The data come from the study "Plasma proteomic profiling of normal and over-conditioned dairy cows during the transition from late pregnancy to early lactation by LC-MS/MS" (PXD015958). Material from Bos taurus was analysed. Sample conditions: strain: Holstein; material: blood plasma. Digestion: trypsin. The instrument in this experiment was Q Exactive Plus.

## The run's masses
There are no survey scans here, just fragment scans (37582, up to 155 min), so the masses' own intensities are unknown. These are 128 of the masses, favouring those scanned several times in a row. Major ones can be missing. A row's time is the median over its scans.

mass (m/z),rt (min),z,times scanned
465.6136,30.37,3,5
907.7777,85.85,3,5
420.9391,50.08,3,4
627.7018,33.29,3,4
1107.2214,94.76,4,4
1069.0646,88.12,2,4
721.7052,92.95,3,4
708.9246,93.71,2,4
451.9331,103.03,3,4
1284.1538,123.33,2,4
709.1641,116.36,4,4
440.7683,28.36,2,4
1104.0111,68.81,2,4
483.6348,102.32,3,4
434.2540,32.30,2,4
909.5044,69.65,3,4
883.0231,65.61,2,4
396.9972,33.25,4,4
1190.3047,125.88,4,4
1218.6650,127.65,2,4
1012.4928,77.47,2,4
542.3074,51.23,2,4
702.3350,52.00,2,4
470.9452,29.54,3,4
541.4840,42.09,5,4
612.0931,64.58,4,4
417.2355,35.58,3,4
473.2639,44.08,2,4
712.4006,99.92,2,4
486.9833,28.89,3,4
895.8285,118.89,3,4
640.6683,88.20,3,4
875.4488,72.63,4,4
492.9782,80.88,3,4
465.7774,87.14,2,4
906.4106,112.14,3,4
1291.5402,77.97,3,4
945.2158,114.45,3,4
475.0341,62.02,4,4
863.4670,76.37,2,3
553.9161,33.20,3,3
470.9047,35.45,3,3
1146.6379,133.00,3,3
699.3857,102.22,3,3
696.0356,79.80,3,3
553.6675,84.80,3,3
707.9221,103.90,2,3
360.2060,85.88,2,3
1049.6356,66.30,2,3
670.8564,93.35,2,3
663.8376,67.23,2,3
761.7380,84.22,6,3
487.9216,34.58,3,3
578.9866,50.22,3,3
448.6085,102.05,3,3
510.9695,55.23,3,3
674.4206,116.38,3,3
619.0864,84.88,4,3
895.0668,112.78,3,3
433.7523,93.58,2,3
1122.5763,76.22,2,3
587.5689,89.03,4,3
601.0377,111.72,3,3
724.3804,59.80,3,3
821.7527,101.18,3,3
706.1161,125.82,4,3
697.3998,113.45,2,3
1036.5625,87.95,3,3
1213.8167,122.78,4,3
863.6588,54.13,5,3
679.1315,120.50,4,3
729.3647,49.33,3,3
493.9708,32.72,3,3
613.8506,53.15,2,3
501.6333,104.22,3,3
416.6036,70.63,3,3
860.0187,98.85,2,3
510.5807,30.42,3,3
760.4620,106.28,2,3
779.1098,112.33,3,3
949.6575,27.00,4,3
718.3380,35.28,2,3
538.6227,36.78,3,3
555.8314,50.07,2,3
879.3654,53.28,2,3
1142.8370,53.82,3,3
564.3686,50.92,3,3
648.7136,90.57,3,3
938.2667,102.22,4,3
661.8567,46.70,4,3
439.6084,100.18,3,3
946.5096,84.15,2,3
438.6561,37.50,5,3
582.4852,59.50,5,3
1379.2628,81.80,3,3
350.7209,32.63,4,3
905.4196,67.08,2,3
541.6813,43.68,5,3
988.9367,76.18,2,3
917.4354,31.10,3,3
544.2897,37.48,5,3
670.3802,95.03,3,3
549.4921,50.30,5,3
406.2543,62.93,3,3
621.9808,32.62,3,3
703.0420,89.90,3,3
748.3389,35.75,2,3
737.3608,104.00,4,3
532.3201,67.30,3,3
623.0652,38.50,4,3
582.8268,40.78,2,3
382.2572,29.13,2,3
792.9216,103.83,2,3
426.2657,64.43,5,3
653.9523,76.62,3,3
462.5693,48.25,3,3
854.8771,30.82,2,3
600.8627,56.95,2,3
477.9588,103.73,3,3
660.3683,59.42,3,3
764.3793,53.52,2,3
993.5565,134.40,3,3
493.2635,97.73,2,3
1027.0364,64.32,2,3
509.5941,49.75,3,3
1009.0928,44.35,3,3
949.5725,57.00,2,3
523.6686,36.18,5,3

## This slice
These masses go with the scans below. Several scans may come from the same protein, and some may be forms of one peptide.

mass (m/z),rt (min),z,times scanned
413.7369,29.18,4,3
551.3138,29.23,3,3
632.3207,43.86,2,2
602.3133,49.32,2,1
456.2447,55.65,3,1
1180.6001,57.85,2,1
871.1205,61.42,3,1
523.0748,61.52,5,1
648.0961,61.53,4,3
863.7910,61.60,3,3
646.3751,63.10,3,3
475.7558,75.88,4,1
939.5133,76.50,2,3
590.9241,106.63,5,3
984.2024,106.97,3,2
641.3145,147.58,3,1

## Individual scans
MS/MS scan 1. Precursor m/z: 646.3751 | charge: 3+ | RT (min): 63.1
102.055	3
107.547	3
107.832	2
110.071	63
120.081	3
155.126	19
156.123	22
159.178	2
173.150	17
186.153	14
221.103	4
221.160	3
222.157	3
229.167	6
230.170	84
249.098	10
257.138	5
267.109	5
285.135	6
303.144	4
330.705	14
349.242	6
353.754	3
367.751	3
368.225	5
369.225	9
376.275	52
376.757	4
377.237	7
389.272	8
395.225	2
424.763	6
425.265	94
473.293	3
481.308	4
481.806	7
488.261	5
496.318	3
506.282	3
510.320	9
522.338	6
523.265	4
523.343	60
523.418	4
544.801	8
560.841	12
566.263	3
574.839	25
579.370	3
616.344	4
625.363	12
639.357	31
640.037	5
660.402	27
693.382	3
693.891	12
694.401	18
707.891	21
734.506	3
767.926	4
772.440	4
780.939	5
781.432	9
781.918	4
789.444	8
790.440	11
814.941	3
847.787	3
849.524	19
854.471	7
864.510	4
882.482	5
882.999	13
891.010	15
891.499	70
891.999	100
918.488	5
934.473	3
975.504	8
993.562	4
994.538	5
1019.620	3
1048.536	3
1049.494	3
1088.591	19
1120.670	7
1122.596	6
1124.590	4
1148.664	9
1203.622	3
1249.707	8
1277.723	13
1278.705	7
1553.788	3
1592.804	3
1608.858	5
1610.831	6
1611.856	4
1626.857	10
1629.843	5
Leading candidate: [+229.1629]-FK[+229.1629]DLGEEHFK[+229.1629] (very strong, 99%)
From: Albumin (ALB, P02769)
Identified fragments: 102.055: E immonium | 110.071: H immonium | 120.081: F immonium | 230.170: cleaved tag | 249.098: internal EH-H2O | 257.138: internal HF-CO | 267.109: internal EH | 285.135: internal HF | 330.705: y3^2 | 349.242: a1 | 367.751: b2^2 | 376.275: y1 | 377.237: b1 | 395.225: y4^2 | 425.265: b3^2 | 473.293: b4-NH3^2 | 481.806: b4^2 | 488.261: y6^2 | 510.320: b5^2 | 523.343: y2 | 544.801: y7^2 | 574.839: b6^2 | 639.357: b7^2 | 660.402: y3 | 707.891: b8^2 | 734.506: b2 | 772.440: y9-NH3^2 | 780.939: y9^2 | 781.432: b9^2 | 789.444: y4 | 849.524: b3 | 918.488: y5 | 975.504: y6 | 1019.620: b5 | 1088.591: y7 | 1120.670: a6 | 1148.664: b6 | 1203.622: y8 | 1277.723: b7

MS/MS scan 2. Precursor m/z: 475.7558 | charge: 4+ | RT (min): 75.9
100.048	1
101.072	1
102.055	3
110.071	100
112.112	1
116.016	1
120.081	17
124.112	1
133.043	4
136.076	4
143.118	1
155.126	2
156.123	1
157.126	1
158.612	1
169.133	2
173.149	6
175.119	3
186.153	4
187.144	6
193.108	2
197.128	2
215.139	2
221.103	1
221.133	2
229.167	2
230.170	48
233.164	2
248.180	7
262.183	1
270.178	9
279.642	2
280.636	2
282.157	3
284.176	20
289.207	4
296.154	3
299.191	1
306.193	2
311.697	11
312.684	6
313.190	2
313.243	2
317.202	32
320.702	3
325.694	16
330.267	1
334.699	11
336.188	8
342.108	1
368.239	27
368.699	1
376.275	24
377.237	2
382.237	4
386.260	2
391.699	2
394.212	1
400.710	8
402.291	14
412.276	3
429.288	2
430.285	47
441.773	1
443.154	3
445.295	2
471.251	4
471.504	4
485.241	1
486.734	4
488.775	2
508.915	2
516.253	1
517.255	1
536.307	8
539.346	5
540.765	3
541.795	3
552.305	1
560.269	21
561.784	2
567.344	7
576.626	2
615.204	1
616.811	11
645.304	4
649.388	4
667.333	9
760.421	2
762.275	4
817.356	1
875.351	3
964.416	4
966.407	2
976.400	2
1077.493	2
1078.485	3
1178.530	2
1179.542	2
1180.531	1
Leading candidate: [+229.1629]-SLHTLFGDELC[+57.0215]K[+229.1629], carrying a sodium ion in place of a proton (+21.982 Da) at an undetermined site (strong, 90%)
From: Albumin (ALB, P02769)
Identified fragments: 110.071: H immonium | 120.081: F immonium | 133.043: C(cam) immonium | 187.144: internal TL-CO | 197.128: internal TL-H2O | 215.139: internal TL | 230.170: cleaved tag | 284.176: b3^2 | 289.207: a1 | 317.202: b1 | 325.694: b4-H2O^2 | 334.699: b4^2 | 376.275: y1 | 382.237: b5-H2O^2 | 400.710: y4^2 | 402.291: a2 | 412.276: b2-H2O | 430.285: b2 | 471.251: parent-H2O^4 | 471.504: parent-H2O^4 isotope | 486.734: y6^2 | 536.307: y2 | 539.346: a3 | 541.795: b8-H2O^2 | 560.269: y7^2 | 567.344: b3 | 616.811: y8^2 | 649.388: y3 | 667.333: y9^2

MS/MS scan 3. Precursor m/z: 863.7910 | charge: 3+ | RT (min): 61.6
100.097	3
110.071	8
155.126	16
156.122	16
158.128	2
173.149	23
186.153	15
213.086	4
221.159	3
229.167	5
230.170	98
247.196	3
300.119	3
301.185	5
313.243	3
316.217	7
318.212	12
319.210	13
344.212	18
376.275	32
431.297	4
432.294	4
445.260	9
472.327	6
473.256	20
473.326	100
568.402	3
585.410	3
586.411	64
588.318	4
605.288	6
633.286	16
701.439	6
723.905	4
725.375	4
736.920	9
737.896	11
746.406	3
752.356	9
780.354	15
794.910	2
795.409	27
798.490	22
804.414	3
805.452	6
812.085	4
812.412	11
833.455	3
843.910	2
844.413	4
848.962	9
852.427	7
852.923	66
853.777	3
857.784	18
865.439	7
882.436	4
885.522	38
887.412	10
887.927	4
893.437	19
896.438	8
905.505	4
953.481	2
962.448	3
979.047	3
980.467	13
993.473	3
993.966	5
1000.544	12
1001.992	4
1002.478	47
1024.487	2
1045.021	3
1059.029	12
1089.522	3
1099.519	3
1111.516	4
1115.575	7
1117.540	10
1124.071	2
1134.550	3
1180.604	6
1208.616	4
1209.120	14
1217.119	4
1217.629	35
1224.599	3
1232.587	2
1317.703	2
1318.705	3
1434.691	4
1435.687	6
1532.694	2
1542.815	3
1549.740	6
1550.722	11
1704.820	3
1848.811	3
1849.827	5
Leading candidate: [+229.1629]-NEC[+57.0215]FLSHK[+229.1629]DDSPDLPK[+229.1629] (very strong, 99%)
From: Albumin (ALB, P02769)
Identified fragments: 110.071: H immonium | 213.086: internal PD | 230.170: cleaved tag | 300.119: internal DSP | 316.217: a1 | 344.212: b1 | 376.275: y1 | 445.260: a2 | 473.256: b2 | 473.326: y2 | 568.402: y3-H2O | 586.411: y3 | 588.318: internal K[+229.1629]DD | 605.288: a3 | 633.286: b3 | 701.439: y4 | 725.375: internal HK[+229.1629]DD | 736.920: y9^2 | 737.896: b8^2 | 752.356: a4 | 780.354: b4 | 795.409: b9^2 | 798.490: y5 | 805.452: y10^2 | 843.910: b10-H2O^2 | 844.413: b10-NH3^2 | 848.962: y11^2 | 852.923: b10^2 | 857.784: parent-H2O^3 | 865.439: a5 | 885.522: y6 | 887.927: b11-NH3^2 | 893.437: b5 | 896.438: b11^2 | 905.505: y12^2 | 979.047: y13^2 | 980.467: b6 | 993.473: b13-H2O^2 | 993.966: b13-NH3^2 | 1000.544: y7 | 1002.478: b13^2 | 1059.029: b14^2 | 1099.519: b7-H2O | 1115.575: y8

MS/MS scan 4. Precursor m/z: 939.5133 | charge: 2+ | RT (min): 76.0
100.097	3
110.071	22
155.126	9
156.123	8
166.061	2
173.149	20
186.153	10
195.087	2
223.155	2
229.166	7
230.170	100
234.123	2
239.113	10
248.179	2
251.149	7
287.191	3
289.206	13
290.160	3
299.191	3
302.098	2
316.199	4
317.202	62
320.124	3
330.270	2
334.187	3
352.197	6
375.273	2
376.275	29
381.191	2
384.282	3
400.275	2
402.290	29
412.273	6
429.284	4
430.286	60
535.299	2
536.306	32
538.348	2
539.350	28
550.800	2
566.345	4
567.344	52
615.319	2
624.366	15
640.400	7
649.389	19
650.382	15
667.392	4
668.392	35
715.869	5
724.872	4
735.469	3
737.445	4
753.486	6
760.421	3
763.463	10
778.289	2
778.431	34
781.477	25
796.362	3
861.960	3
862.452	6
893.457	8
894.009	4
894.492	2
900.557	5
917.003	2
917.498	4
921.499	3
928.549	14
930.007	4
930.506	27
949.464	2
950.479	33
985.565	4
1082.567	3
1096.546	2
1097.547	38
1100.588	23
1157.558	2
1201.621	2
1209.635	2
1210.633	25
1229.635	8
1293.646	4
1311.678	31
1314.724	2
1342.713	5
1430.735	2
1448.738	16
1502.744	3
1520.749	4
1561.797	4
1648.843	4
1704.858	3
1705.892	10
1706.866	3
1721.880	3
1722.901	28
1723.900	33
Compared with scan 2, this peptide measures about 21.98 Da lighter. Shared peaks include that scan's b1, b2, b3, y1, y2 and y3.
Leading candidate: [+229.1629]-SLHTLFGDELC[+57.0215]K[+229.1629] (very strong, 99%)
From: Albumin (ALB, P02769)
Identified fragments: 110.071: H immonium | 223.155: internal LH-CO | 230.170: cleaved tag | 239.113: internal HT | 251.149: internal LH | 289.206: a1 | 302.098: internal GDE | 317.202: b1 | 320.124: internal FGD | 334.187: internal LHT-H2O | 352.197: internal LHT | 376.275: y1 | 402.290: a2 | 412.273: b2-H2O | 430.286: b2 | 536.306: y2 | 539.350: a3 | 550.800: b8^2 | 567.344: b3 | 615.319: b9^2 | 640.400: a4 | 649.389: y3 | 650.382: b4-H2O | 668.392: b4 | 715.869: y10-H2O^2 | 724.872: y10^2 | 753.486: a5 | 760.421: y4-H2O | 763.463: b5-H2O | 778.431: y4 | 781.477: b5 | 893.457: y5 | 928.549: b6 | 930.506: parent-H2O^2 | 950.479: y6 | 985.565: b7 | 1097.547: y7 | 1100.588: b8 | 1210.633: y8 | 1229.635: b9 | 1311.678: y9 | 1314.724: a10 | 1342.713: b10 | 1430.735: y10-H2O | 1448.738: y10 | 1502.744: b11

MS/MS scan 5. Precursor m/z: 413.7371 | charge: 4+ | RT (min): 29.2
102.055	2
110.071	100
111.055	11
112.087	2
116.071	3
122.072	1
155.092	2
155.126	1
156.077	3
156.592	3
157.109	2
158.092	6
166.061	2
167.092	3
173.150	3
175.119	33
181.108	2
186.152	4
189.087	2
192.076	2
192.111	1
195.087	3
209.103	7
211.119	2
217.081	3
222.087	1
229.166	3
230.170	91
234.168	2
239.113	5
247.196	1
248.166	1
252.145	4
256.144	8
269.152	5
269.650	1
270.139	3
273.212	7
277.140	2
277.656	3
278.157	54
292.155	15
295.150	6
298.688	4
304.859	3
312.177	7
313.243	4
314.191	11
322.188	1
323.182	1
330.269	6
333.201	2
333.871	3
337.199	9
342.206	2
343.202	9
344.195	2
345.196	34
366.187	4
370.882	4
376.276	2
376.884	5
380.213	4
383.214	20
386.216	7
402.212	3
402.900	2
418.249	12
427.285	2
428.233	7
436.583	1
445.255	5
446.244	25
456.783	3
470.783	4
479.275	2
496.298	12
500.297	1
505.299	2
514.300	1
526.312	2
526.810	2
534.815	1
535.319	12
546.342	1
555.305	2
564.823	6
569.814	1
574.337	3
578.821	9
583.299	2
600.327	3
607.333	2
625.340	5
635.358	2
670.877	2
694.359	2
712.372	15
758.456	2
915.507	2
Leading candidate: [+229.1629]-DTHK[+229.1629]SEIAHR (very strong, 99%)
From: Albumin (ALB, P02769)
Identified fragments: 102.055: E immonium | 110.071: H immonium | 112.087: R-NH3 immonium | 156.592: y2^2 | 157.109: y1-H2O | 158.092: y1-NH3 | 175.119: y1 | 181.108: internal AH-CO | 189.087: internal SE-CO | 192.111: y3^2 | 209.103: internal AH | 211.119: internal TH-CO | 217.081: internal SE | 230.170: cleaved tag | 239.113: internal TH | 292.155: b3^2 | 295.150: y2-NH3 | 312.177: y2 | 314.191: b4^3 | 322.188: internal IAH | 343.202: b5^3 | 345.196: b1 | 366.187: y3-NH3 | 383.214: y3 | 386.216: b6^3 | 402.900: y8^3 | 418.249: a2 | 428.233: b2-H2O | 436.583: y9^3 | 446.244: b2 | 470.783: b4^2 | 479.275: y4-NH3 | 496.298: y4 | 505.299: b5-H2O^2 | 514.300: b5^2 | 526.312: y7-H2O^2 | 526.810: y7-NH3^2 | 535.319: y7^2 | 555.305: a3 | 569.814: b6-H2O^2 | 574.337: internal K[+229.1629]SE | 578.821: b6^2 | 583.299: b3 | 607.333: y5-H2O | 625.340: y5 | 635.358: b7^2 | 670.877: b8^2 | 694.359: y6-H2O | 712.372: y6

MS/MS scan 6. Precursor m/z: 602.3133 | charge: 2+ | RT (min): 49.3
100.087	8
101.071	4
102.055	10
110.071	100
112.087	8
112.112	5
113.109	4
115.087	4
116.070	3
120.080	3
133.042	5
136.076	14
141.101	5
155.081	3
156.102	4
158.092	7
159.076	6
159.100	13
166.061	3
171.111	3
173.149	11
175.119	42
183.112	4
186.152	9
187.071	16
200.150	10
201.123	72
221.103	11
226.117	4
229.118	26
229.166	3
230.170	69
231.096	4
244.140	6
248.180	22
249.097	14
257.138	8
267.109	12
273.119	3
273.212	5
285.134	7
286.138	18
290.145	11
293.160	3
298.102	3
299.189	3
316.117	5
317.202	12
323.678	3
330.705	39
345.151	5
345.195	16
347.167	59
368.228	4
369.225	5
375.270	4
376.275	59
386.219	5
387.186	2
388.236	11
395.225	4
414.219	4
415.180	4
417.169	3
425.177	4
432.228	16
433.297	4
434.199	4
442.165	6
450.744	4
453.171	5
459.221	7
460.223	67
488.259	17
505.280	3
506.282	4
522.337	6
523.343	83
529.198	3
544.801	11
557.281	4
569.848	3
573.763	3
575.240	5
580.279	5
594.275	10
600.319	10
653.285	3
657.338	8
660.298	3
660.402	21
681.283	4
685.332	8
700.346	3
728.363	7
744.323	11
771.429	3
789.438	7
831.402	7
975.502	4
Compared with scan 1, the neutral mass is about 733.49 Da lighter. The peaks in common include scan 1's y1, y2, y3, y4, y4^2, y6, y6^2 and y7^2. Moved by the same mass: that scan's b6 to 415.180 (b4 here).
Leading candidate: DLGEEHFK[+229.1629] (very strong, 99%)
From: Albumin (ALB, P02769)
Identified fragments: 102.055: E immonium | 110.071: H immonium | 120.080: F immonium | 201.123: a2 | 229.118: b2 | 230.170: cleaved tag | 286.138: b3 | 376.275: y1 | 386.219: y4-H2O^2 | 387.186: a4 | 395.225: y4^2 | 415.180: b4 | 450.744: y5-H2O^2 | 453.171: internal GEEH | 488.259: y6^2 | 523.343: y2 | 544.801: y7^2 | 653.285: a6 | 660.402: y3 | 681.283: b6 | 771.429: y4-H2O | 789.438: y4 | 975.502: y6

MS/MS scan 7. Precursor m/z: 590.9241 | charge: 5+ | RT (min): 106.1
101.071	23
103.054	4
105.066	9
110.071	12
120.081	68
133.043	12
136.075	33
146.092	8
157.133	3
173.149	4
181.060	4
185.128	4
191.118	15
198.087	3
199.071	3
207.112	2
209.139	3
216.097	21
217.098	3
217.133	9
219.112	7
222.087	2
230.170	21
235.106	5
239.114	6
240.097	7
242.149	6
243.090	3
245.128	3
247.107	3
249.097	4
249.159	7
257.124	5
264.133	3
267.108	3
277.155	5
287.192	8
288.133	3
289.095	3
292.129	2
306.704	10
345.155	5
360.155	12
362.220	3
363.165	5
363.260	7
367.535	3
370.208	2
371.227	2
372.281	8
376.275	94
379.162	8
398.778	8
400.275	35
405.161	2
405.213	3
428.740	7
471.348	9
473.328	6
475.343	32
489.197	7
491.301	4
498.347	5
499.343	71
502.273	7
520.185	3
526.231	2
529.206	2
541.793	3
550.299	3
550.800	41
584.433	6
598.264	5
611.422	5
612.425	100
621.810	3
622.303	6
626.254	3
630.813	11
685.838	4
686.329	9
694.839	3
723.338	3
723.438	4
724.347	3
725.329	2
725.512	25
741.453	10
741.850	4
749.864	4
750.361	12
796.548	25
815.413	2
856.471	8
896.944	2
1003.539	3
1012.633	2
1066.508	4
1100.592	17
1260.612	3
Leading candidate: [+229.1629]-GLVLIAFSQYLQQC[+57.0215]PFDEHVK[+229.1629] (very strong, 99%)
From: Albumin (ALB, P02769)
Identified fragments: 101.071: Q immonium | 110.071: H immonium | 120.081: F immonium | 133.043: C(cam) immonium | 136.075: Y immonium | 157.133: internal IA-CO | 185.128: internal IA | 191.118: internal AF-CO | 198.087: internal SQ-H2O | 207.112: internal FS-CO | 216.097: internal SQ | 217.098: internal FS-H2O | 217.133: internal PF-CO | 219.112: internal AF | 230.170: cleaved tag | 235.106: internal FS | 239.114: internal EH-CO | 242.149: internal LQ | 245.128: internal PF | 249.097: internal EH-H2O | 249.159: internal YL-CO | 257.124: internal QQ | 264.133: internal QY-CO | 267.108: internal EH | 277.155: internal YL | 287.192: b1 | 289.095: internal QC[+57.0215] | 292.129: internal QY | 306.704: y3^2 | 345.155: internal FSQ-H2O | 360.155: internal PFD | 362.220: y4-H2O^2 | 363.165: internal FSQ | 367.535: y7^3 | 370.208: internal LQQ | 371.227: y4^2 | 372.281: a2 | 376.275: y1 | 379.162: internal SQY | 400.275: b2 | 405.161: internal C[+57.0215]PF | 405.213: internal QYL | 428.740: y5^2 | 471.348: a3 | 475.343: y2 | 489.197: internal PFDE | 499.343: b3 | 502.273: y6^2 | 520.185: internal C[+57.0215]PFD | 526.231: internal FSQY | 529.206: internal FDEH | 541.793: y7-H2O^2 | 550.800: y7^2 | 584.433: a4 | 612.425: b4 | 621.810: y8-H2O^2 | 622.303: y8-NH3^2 | 626.254: internal PFDEH | 630.813: y8^2 | 685.838: y9-H2O^2 | 686.329: y9-NH3^2 | 694.839: y9^2 | 723.438: y4-H2O | 725.512: b5 | 741.453: y4 | 749.864: y10-H2O^2 | 750.361: y10-NH3^2 | 796.548: b6 | 815.413: y11^2 | 856.471: y5 | 896.944: y12^2 | 1003.539: y6 | 1012.633: b8-H2O | 1100.592: y7 | 1260.612: y8

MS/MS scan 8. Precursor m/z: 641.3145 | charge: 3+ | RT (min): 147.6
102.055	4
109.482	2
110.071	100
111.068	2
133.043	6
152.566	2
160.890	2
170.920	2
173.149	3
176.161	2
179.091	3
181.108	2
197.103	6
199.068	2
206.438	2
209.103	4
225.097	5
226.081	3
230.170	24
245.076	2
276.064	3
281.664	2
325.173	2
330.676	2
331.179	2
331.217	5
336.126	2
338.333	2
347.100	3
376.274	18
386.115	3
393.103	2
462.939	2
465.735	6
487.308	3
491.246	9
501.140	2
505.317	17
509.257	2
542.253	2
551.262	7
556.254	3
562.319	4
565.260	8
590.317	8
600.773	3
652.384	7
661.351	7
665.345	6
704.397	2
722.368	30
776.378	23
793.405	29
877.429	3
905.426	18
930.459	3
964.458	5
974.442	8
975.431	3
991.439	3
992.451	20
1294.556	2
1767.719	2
Leading candidate: [+229.1629]-TC[+57.0215]VADESHAGC[+57.0215]EK[+229.1629] (strong, 90%)
From: Albumin (ALB, P02769)
Identified fragments: 102.055: E immonium | 110.071: H immonium | 133.043: C(cam) immonium | 181.108: internal HA-CO | 197.103: internal SH-CO | 209.103: internal HA | 225.097: internal SH | 230.170: cleaved tag | 245.076: internal DE | 331.217: b1 | 347.100: internal GC[+57.0215]E | 376.274: y1 | 465.735: y6^2 | 487.308: y2-H2O | 491.246: b2 | 505.317: y2 | 556.254: b8-H2O^2 | 562.319: a3 | 565.260: b8^2 | 590.317: b3 | 600.773: b9^2 | 661.351: b4 | 665.345: y3 | 722.368: y4 | 776.378: b5 | 793.405: y5 | 877.429: a6 | 905.426: b6 | 930.459: y6 | 964.458: a7 | 974.442: b7-H2O | 992.451: b7

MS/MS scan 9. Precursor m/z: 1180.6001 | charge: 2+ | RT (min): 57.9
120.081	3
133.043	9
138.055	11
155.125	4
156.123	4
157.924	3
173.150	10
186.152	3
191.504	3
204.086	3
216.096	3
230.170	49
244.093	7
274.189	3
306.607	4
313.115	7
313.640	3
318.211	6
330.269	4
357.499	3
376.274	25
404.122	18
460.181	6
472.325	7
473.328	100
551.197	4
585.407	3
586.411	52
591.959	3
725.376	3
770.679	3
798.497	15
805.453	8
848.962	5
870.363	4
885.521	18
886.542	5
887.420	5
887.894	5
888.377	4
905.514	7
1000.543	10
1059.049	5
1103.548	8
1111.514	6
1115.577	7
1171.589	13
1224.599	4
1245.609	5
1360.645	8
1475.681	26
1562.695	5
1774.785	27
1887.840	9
Compared with scan 3, this peptide measures about 229.17 Da lighter. Recurring here: scan 3's y3, y5, y6, y7, y8, y10^2, y11^2 and y12^2. Moved by the same mass, divided by the ion's charge: scan 3's b2 to 244.093, b3 to 404.122, b4 to 551.197, b13^2 to 887.894.
Leading candidate: NEC[+57.0215]FLSHK[+229.1629]DDSPDLPK[+229.1629] (very strong, 99%)
From: Albumin (ALB, P02769)
Identified fragments: 120.081: F immonium | 133.043: C(cam) immonium | 216.096: a2 | 230.170: cleaved tag | 244.093: b2 | 376.274: y1 | 404.122: b3 | 473.328: y2 | 551.197: b4 | 586.411: y3 | 725.376: internal HK[+229.1629]DD | 798.497: y5 | 805.453: y10^2 | 848.962: y11^2 | 870.363: b7-H2O | 885.521: y6 | 887.894: b13^2 | 888.377: b7 | 905.514: y12^2 | 1000.543: y7 | 1059.049: y14^2 | 1115.577: y8 | 1171.589: parent-H2O^2 | 1245.609: b8 | 1360.645: b9 | 1475.681: b10 | 1562.695: b11 | 1774.785: b13 | 1887.840: b14

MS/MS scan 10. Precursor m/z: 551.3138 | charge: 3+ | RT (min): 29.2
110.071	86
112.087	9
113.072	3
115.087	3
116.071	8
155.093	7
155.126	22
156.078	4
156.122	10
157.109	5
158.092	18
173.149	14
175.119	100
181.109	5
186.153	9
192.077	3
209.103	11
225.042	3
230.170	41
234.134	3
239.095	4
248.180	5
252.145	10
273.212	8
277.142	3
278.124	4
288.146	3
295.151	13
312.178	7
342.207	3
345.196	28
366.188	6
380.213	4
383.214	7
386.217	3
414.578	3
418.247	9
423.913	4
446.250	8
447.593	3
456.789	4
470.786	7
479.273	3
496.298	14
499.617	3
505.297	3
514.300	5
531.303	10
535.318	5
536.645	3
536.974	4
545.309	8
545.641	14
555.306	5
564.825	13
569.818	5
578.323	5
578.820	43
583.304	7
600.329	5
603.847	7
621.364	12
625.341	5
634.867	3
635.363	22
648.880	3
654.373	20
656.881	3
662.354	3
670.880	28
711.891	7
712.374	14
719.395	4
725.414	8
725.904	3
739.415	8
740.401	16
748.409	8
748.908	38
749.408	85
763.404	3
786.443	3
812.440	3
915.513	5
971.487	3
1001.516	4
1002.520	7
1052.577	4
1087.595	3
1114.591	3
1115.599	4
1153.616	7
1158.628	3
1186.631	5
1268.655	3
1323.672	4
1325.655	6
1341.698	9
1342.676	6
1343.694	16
Same neutral mass as scan 5, at another charge and at about the same time. The peaks in common include scan 5's b8^2, y1, y2, y3, y4, y5, y6 and y7^2.
Leading candidate: [+229.1629]-DTHK[+229.1629]SEIAHR (very strong, 99%)
From: Albumin (ALB, P02769)
Identified fragments: 110.071: H immonium | 112.087: R-NH3 immonium | 157.109: y1-H2O | 158.092: y1-NH3 | 175.119: y1 | 181.109: internal AH-CO | 209.103: internal AH | 230.170: cleaved tag | 295.151: y2-NH3 | 312.178: y2 | 345.196: b1 | 366.188: y3-NH3 | 383.214: y3 | 418.247: a2 | 470.786: b4^2 | 479.273: y4-NH3 | 496.298: y4 | 505.297: b5-H2O^2 | 514.300: b5^2 | 535.318: y7^2 | 545.309: parent-H2O^3 | 545.641: parent-NH3^3 | 555.306: a3 | 569.818: b6-H2O^2 | 578.820: b6^2 | 583.304: b3 | 603.847: y8^2 | 625.341: y5 | 635.363: b7^2 | 654.373: y9^2 | 670.880: b8^2 | 712.374: y6 | 739.415: b9^2

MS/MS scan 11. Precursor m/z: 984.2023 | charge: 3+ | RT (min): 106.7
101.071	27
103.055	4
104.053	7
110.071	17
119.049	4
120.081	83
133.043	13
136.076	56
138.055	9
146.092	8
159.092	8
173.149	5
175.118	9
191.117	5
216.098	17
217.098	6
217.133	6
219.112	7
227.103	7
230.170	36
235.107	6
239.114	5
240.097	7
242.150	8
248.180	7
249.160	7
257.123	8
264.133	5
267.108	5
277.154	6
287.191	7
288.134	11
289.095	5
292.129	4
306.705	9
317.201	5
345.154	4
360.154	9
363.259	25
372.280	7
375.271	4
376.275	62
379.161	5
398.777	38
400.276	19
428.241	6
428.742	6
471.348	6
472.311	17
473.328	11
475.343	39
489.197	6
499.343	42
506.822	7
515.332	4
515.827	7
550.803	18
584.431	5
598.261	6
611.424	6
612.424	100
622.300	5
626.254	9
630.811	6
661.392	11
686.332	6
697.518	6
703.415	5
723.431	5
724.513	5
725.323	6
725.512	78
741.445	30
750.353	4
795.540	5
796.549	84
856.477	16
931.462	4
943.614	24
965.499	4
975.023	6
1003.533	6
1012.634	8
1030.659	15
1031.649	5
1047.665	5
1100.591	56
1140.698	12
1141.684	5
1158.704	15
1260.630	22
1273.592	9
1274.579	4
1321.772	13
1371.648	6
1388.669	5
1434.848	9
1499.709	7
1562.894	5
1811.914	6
Same neutral mass as scan 7, in a different charge state. Recurring here: scan 7's y4, y5, y5^2, y6, y7, y7^2, y8 and y8^2.
Leading candidate: [+229.1629]-GLVLIAFSQYLQQC[+57.0215]PFDEHVK[+229.1629] (very strong, 99%)
From: Albumin (ALB, P02769)
Identified fragments: 101.071: Q immonium | 110.071: H immonium | 120.081: F immonium | 133.043: C(cam) immonium | 136.076: Y immonium | 191.117: internal AF-CO | 216.098: internal SQ | 217.098: internal FS-H2O | 219.112: internal AF | 230.170: cleaved tag | 235.107: internal FS | 239.114: internal EH-CO | 242.150: internal LQ | 249.160: internal YL-CO | 257.123: internal QQ | 264.133: internal QY-CO | 267.108: internal EH | 277.154: internal YL | 287.191: b1 | 289.095: internal QC[+57.0215] | 292.129: internal QY | 306.705: y3^2 | 360.154: internal PFD | 372.280: a2 | 376.275: y1 | 379.161: internal SQY | 400.276: b2 | 428.742: y5^2 | 471.348: a3 | 475.343: y2 | 489.197: internal PFDE | 499.343: b3 | 550.803: y7^2 | 584.431: a4 | 612.424: b4 | 622.300: y8-NH3^2 | 626.254: internal PFDEH | 630.811: y8^2 | 686.332: y9-NH3^2 | 697.518: a5 | 723.431: y4-H2O | 725.323: internal PFDEHV | 725.512: b5 | 741.445: y4 | 750.353: y10-NH3^2 | 796.549: b6 | 856.477: y5 | 943.614: b7 | 1003.533: y6 | 1012.634: b8-H2O | 1030.659: b8 | 1100.591: y7 | 1140.698: b9-H2O | 1141.684: b9-NH3 | 1158.704: b9 | 1260.630: y8 | 1321.772: b10 | 1371.648: y9-NH3 | 1388.669: y9 | 1434.848: b11 | 1499.709: y10-NH3 | 1562.894: b12

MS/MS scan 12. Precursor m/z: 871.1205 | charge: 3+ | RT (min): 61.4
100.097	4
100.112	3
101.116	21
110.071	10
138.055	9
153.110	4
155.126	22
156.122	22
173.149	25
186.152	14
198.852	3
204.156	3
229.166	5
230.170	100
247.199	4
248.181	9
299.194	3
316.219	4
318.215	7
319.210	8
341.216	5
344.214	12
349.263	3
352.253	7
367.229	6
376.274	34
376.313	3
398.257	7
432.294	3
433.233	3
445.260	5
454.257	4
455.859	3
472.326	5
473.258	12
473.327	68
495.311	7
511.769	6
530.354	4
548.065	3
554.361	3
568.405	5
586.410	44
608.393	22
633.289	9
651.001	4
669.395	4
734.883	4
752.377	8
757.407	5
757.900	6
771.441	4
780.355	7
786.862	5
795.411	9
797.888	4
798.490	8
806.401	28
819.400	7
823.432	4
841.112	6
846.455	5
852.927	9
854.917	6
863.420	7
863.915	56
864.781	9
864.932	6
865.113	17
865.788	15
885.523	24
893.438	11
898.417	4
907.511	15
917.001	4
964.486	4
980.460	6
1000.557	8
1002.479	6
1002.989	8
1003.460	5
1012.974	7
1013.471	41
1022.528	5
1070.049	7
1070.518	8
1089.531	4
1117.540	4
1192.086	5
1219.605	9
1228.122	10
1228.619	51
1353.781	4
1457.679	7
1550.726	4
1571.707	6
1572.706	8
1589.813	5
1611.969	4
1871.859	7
Against scan 3, this peptide measures about 21.99 Da heavier. Shared peaks include scan 3's b5, b6, b9^2, y1, y2, y3, y5 and y6. Shifted by that mass, divided by the ion's charge: that scan's b10^2 to 863.915, b13^2 to 1013.471, y7 to 1022.528.
Leading candidate: [+229.1629]-NEC[+57.0215]FLSHK[+229.1629]DDSPDLPK[+229.1629] with a sodium ion in place of a proton (+21.982 Da) (unlocalised) (strong, 90%)
From: Albumin (ALB, P02769)
Identified fragments: 110.071: H immonium | 230.170: cleaved tag | 316.219: a1 | 344.214: b1 | 376.274: y1 | 445.260: a2 | 473.258: b2 | 473.327: y2 | 511.769: y7^2 | 568.405: y3-H2O | 586.410: y3 | 633.289: b3 | 780.355: b4 | 795.411: b9^2 | 798.490: y5 | 854.917: b10-H2O^2 | 863.915: b10^2 | 865.113: parent-H2O^3 | 885.523: y6 | 893.438: b5 | 898.417: b11-H2O^2 | 980.460: b6 | 1013.471: b13^2 | 1022.528: y7 | 1070.049: y14^2 | 1089.531: a7 | 1117.540: b7 | 1589.813: b9

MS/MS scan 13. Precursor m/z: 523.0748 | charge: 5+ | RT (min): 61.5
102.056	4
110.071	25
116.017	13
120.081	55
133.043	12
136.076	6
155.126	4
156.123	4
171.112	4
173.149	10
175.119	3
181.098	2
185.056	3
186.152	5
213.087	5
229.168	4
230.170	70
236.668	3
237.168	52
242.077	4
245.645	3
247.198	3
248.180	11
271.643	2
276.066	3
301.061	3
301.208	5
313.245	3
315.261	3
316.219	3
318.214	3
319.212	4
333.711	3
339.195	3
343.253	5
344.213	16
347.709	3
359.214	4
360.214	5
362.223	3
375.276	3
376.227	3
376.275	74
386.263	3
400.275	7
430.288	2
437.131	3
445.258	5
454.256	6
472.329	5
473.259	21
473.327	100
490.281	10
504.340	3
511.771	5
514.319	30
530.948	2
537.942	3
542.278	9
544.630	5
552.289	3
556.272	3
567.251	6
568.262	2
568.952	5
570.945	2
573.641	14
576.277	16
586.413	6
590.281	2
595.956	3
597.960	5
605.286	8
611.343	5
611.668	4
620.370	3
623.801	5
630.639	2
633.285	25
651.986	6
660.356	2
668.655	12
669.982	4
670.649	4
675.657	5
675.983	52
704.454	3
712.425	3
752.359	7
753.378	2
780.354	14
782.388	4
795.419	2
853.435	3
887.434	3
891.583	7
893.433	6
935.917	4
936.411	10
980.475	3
The same neutral mass as scan 12, in a different charge state and at about the same time. A modification may sit on another residue here, which would move the fragments between the two sites. The peaks in common include scan 12's b4, b5, b6, b9^2, y1, y2, y3 and y7^2.
Leading candidate: [+229.1629]-NEC[+57.0215]FLSHK[+229.1629]DDSPDLPK[+229.1629] + a sodium ion in place of a proton (+21.982 Da) (site open) (strong, 90%)
From: Albumin (ALB, P02769)
Identified fragments: 102.056: E immonium | 110.071: H immonium | 120.081: F immonium | 133.043: C(cam) immonium | 230.170: cleaved tag | 237.168: y2^2 | 316.219: a1 | 344.213: b1 | 376.275: y1 | 437.131: internal DSPD[+21.9819] | 445.258: a2 | 454.256: y6^2 | 473.259: b2 | 473.327: y2 | 511.771: y7^2 | 544.630: y10^3 | 568.952: b10^3 | 573.641: y11^3 | 586.413: y3 | 597.960: b11^3 | 605.286: a3 | 611.343: y12^3 | 633.285: b3 | 660.356: y13^3 | 675.983: b13^3 | 752.359: a4 | 780.354: b4 | 795.419: b9^2 | 887.434: b11-H2O^2 | 893.433: b5 | 980.475: b6

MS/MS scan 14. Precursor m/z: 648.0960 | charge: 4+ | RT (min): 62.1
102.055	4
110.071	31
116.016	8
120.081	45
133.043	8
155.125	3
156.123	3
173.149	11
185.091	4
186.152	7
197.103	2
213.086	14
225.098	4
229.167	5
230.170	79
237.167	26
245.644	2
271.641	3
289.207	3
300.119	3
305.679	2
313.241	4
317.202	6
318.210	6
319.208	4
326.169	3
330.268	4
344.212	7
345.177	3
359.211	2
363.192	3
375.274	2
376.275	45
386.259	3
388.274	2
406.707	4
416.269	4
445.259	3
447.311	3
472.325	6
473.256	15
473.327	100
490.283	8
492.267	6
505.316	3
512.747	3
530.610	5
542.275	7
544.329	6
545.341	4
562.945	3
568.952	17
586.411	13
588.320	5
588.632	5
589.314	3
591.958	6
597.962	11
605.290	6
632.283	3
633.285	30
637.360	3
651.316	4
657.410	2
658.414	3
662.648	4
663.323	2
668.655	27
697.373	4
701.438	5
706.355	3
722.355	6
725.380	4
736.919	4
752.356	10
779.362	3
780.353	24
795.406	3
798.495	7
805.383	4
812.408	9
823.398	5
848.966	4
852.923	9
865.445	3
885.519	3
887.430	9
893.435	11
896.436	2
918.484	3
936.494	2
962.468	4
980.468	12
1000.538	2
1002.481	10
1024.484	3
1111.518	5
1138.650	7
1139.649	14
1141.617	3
The same neutral mass as scan 3, at another charge. Shared peaks include scan 3's y1, y2, y3, y4, y5, y6, y9^2 and y11^2.
Leading candidate: [+229.1629]-NEC[+57.0215]FLSHK[+229.1629]DDSPDLPK[+229.1629] (very strong, 99%)
From: Albumin (ALB, P02769)
Identified fragments: 102.055: E immonium | 110.071: H immonium | 120.081: F immonium | 133.043: C(cam) immonium | 185.091: internal SP | 197.103: internal SH-CO | 213.086: internal PD | 225.098: internal SH | 230.170: cleaved tag | 237.167: y2^2 | 300.119: internal DSP | 326.169: internal PDL | 344.212: b1 | 376.275: y1 | 445.259: a2 | 473.256: b2 | 473.327: y2 | 492.267: b8^3 | 530.610: b9^3 | 568.952: b10^3 | 586.411: y3 | 588.320: internal K[+229.1629]DD | 597.962: b11^3 | 605.290: a3 | 633.285: b3 | 668.655: b13^3 | 701.438: y4 | 706.355: b14^3 | 725.380: internal HK[+229.1629]DD | 736.919: y9^2 | 752.356: a4 | 780.353: b4 | 795.406: b9^2 | 798.495: y5 | 848.966: y11^2 | 852.923: b10^2 | 865.445: a5 | 885.519: y6 | 887.430: b11-H2O^2 | 893.435: b5 | 896.436: b11^2 | 980.468: b6 | 1002.481: b13^2

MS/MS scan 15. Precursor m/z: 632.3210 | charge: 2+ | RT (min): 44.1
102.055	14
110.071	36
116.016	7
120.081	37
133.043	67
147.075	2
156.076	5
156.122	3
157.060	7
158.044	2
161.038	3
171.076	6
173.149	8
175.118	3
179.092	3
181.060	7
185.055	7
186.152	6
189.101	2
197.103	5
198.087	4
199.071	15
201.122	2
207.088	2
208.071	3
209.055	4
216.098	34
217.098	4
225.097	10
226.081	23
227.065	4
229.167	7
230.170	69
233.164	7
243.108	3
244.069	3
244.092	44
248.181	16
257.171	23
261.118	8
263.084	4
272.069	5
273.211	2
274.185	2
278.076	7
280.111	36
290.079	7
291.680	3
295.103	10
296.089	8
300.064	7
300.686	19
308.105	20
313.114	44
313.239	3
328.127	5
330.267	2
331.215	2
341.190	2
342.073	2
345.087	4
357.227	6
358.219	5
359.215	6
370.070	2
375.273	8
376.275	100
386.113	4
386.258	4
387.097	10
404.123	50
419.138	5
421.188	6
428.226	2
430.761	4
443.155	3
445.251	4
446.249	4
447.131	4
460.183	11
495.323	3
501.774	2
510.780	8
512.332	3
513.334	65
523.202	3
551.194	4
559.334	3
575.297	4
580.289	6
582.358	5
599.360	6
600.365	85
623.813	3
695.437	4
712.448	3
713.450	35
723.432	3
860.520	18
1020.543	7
Relative to scan 9, the neutral mass is about 1096.56 Da lighter. The peaks in common include scan 9's b2, b3, b4 and y1. Shifted by that mass, divided by the ion's charge: scan 9's y12^2 to 357.227 (y4^2 here), y14^2 to 510.780 (y6^2 here).
Leading candidate: NEC[+57.0215]FLSHK[+229.1629] (very strong, 99%)
From: Albumin (ALB, P02769)
Identified fragments: 102.055: E immonium | 110.071: H immonium | 120.081: F immonium | 133.043: C(cam) immonium | 197.103: internal SH-CO | 201.122: internal LS | 207.088: internal SH-H2O | 216.098: a2 | 225.097: internal SH | 226.081: b2-H2O | 227.065: b2-NH3 | 230.170: cleaved tag | 244.092: b2 | 272.069: internal EC[+57.0215]-H2O | 280.111: internal C[+57.0215]F-CO | 290.079: internal EC[+57.0215] | 308.105: internal C[+57.0215]F | 357.227: y4^2 | 376.275: y1 | 386.113: b3-H2O | 387.097: b3-NH3 | 404.123: b3 | 421.188: internal C[+57.0215]FL | 430.761: y5^2 | 495.323: y2-H2O | 501.774: y6-H2O^2 | 510.780: y6^2 | 513.334: y2 | 551.194: b4 | 575.297: y7^2 | 582.358: y3-H2O | 600.365: y3 | 623.813: parent-NH3^2 | 695.437: y4-H2O | 713.450: y4 | 860.520: y5 | 1020.543: y6

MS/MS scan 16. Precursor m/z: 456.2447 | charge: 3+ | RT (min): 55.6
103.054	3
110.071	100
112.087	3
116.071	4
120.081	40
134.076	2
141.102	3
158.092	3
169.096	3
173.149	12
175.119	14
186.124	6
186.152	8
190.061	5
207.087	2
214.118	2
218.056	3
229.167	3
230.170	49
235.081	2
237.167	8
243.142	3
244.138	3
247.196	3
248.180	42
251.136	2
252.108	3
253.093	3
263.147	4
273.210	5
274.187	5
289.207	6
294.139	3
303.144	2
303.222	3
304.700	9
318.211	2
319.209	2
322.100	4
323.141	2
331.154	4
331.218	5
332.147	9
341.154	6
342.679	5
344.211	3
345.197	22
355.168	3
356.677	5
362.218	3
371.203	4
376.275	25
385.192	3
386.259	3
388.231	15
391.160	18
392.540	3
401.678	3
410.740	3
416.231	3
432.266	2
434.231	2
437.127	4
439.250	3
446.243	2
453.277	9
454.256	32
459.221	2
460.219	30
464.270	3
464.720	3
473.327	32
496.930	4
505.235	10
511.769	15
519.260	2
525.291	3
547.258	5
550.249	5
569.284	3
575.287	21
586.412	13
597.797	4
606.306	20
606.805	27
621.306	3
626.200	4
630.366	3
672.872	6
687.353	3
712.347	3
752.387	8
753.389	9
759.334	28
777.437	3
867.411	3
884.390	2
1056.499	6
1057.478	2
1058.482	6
Against scan 13, the neutral mass is about 1244.63 Da lighter. The peaks in common include scan 13's y1, y2, y2^2, y3, y6^2 and y7^2.
Leading candidate: [+229.1629]-DDSPDLPK[+229.1629] with a sodium ion in place of a proton (+21.982 Da); the site is not settled (strong, 90%)
From: Albumin (ALB, P02769)
Identified fragments: 230.170: cleaved tag | 237.167: y2^2 | 322.100: internal SPD[+21.9819] | 345.197: b1 | 376.275: y1 | 410.740: y5^2 | 437.127: internal DSPD[+21.9819] | 454.256: y6^2 | 460.219: b2 | 473.327: y2 | 511.769: y7^2 | 519.260: a3 | 547.258: b3 | 586.412: y3

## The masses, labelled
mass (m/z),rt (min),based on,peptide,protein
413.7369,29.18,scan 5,[+229.1629]-DTHK[+229.1629]SEIAHR,ALB
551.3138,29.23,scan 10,[+229.1629]-DTHK[+229.1629]SEIAHR,ALB
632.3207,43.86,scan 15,NEC[+57.0215]FLSHK[+229.1629],ALB
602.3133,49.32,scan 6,DLGEEHFK[+229.1629],ALB
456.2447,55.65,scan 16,[+229.1629]-DDSPDLPK[+229.1629] with a sodium ion in place of a proton (+21.982 Da) (unlocalised),ALB
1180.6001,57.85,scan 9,NEC[+57.0215]FLSHK[+229.1629]DDSPDLPK[+229.1629],ALB
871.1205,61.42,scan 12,[+229.1629]-NEC[+57.0215]FLSHK[+229.1629]DDSPDLPK[+229.1629] with a sodium ion in place of a proton (+21.982 Da) (unlocalised),ALB
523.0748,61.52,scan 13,[+229.1629]-NEC[+57.0215]FLSHK[+229.1629]DDSPDLPK[+229.1629] with a sodium ion in place of a proton (+21.982 Da); the site is not settled,ALB
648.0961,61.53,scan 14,[+229.1629]-NEC[+57.0215]FLSHK[+229.1629]DDSPDLPK[+229.1629],ALB
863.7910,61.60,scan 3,[+229.1629]-NEC[+57.0215]FLSHK[+229.1629]DDSPDLPK[+229.1629],ALB
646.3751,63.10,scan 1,[+229.1629]-FK[+229.1629]DLGEEHFK[+229.1629],ALB
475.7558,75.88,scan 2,"[+229.1629]-SLHTLFGDELC[+57.0215]K[+229.1629] and a sodium ion in place of a proton (+21.982 Da), position not fixed by the fragments",ALB
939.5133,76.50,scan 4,[+229.1629]-SLHTLFGDELC[+57.0215]K[+229.1629],ALB
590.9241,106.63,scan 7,[+229.1629]-GLVLIAFSQYLQQC[+57.0215]PFDEHVK[+229.1629],ALB
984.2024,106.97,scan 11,[+229.1629]-GLVLIAFSQYLQQC[+57.0215]PFDEHVK[+229.1629],ALB
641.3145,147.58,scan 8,[+229.1629]-TC[+57.0215]VADESHAGC[+57.0215]EK[+229.1629],ALB

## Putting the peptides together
- Scans 1, 2, 3, 4, 5, 6, 7, 8, 9, 10, 11, 12, 13, 14, 15 and 16: 9 peptides of Albumin (ALB, P02769). These scans cover residues 25-65, 76-100 and 123-138 of its 607 residues.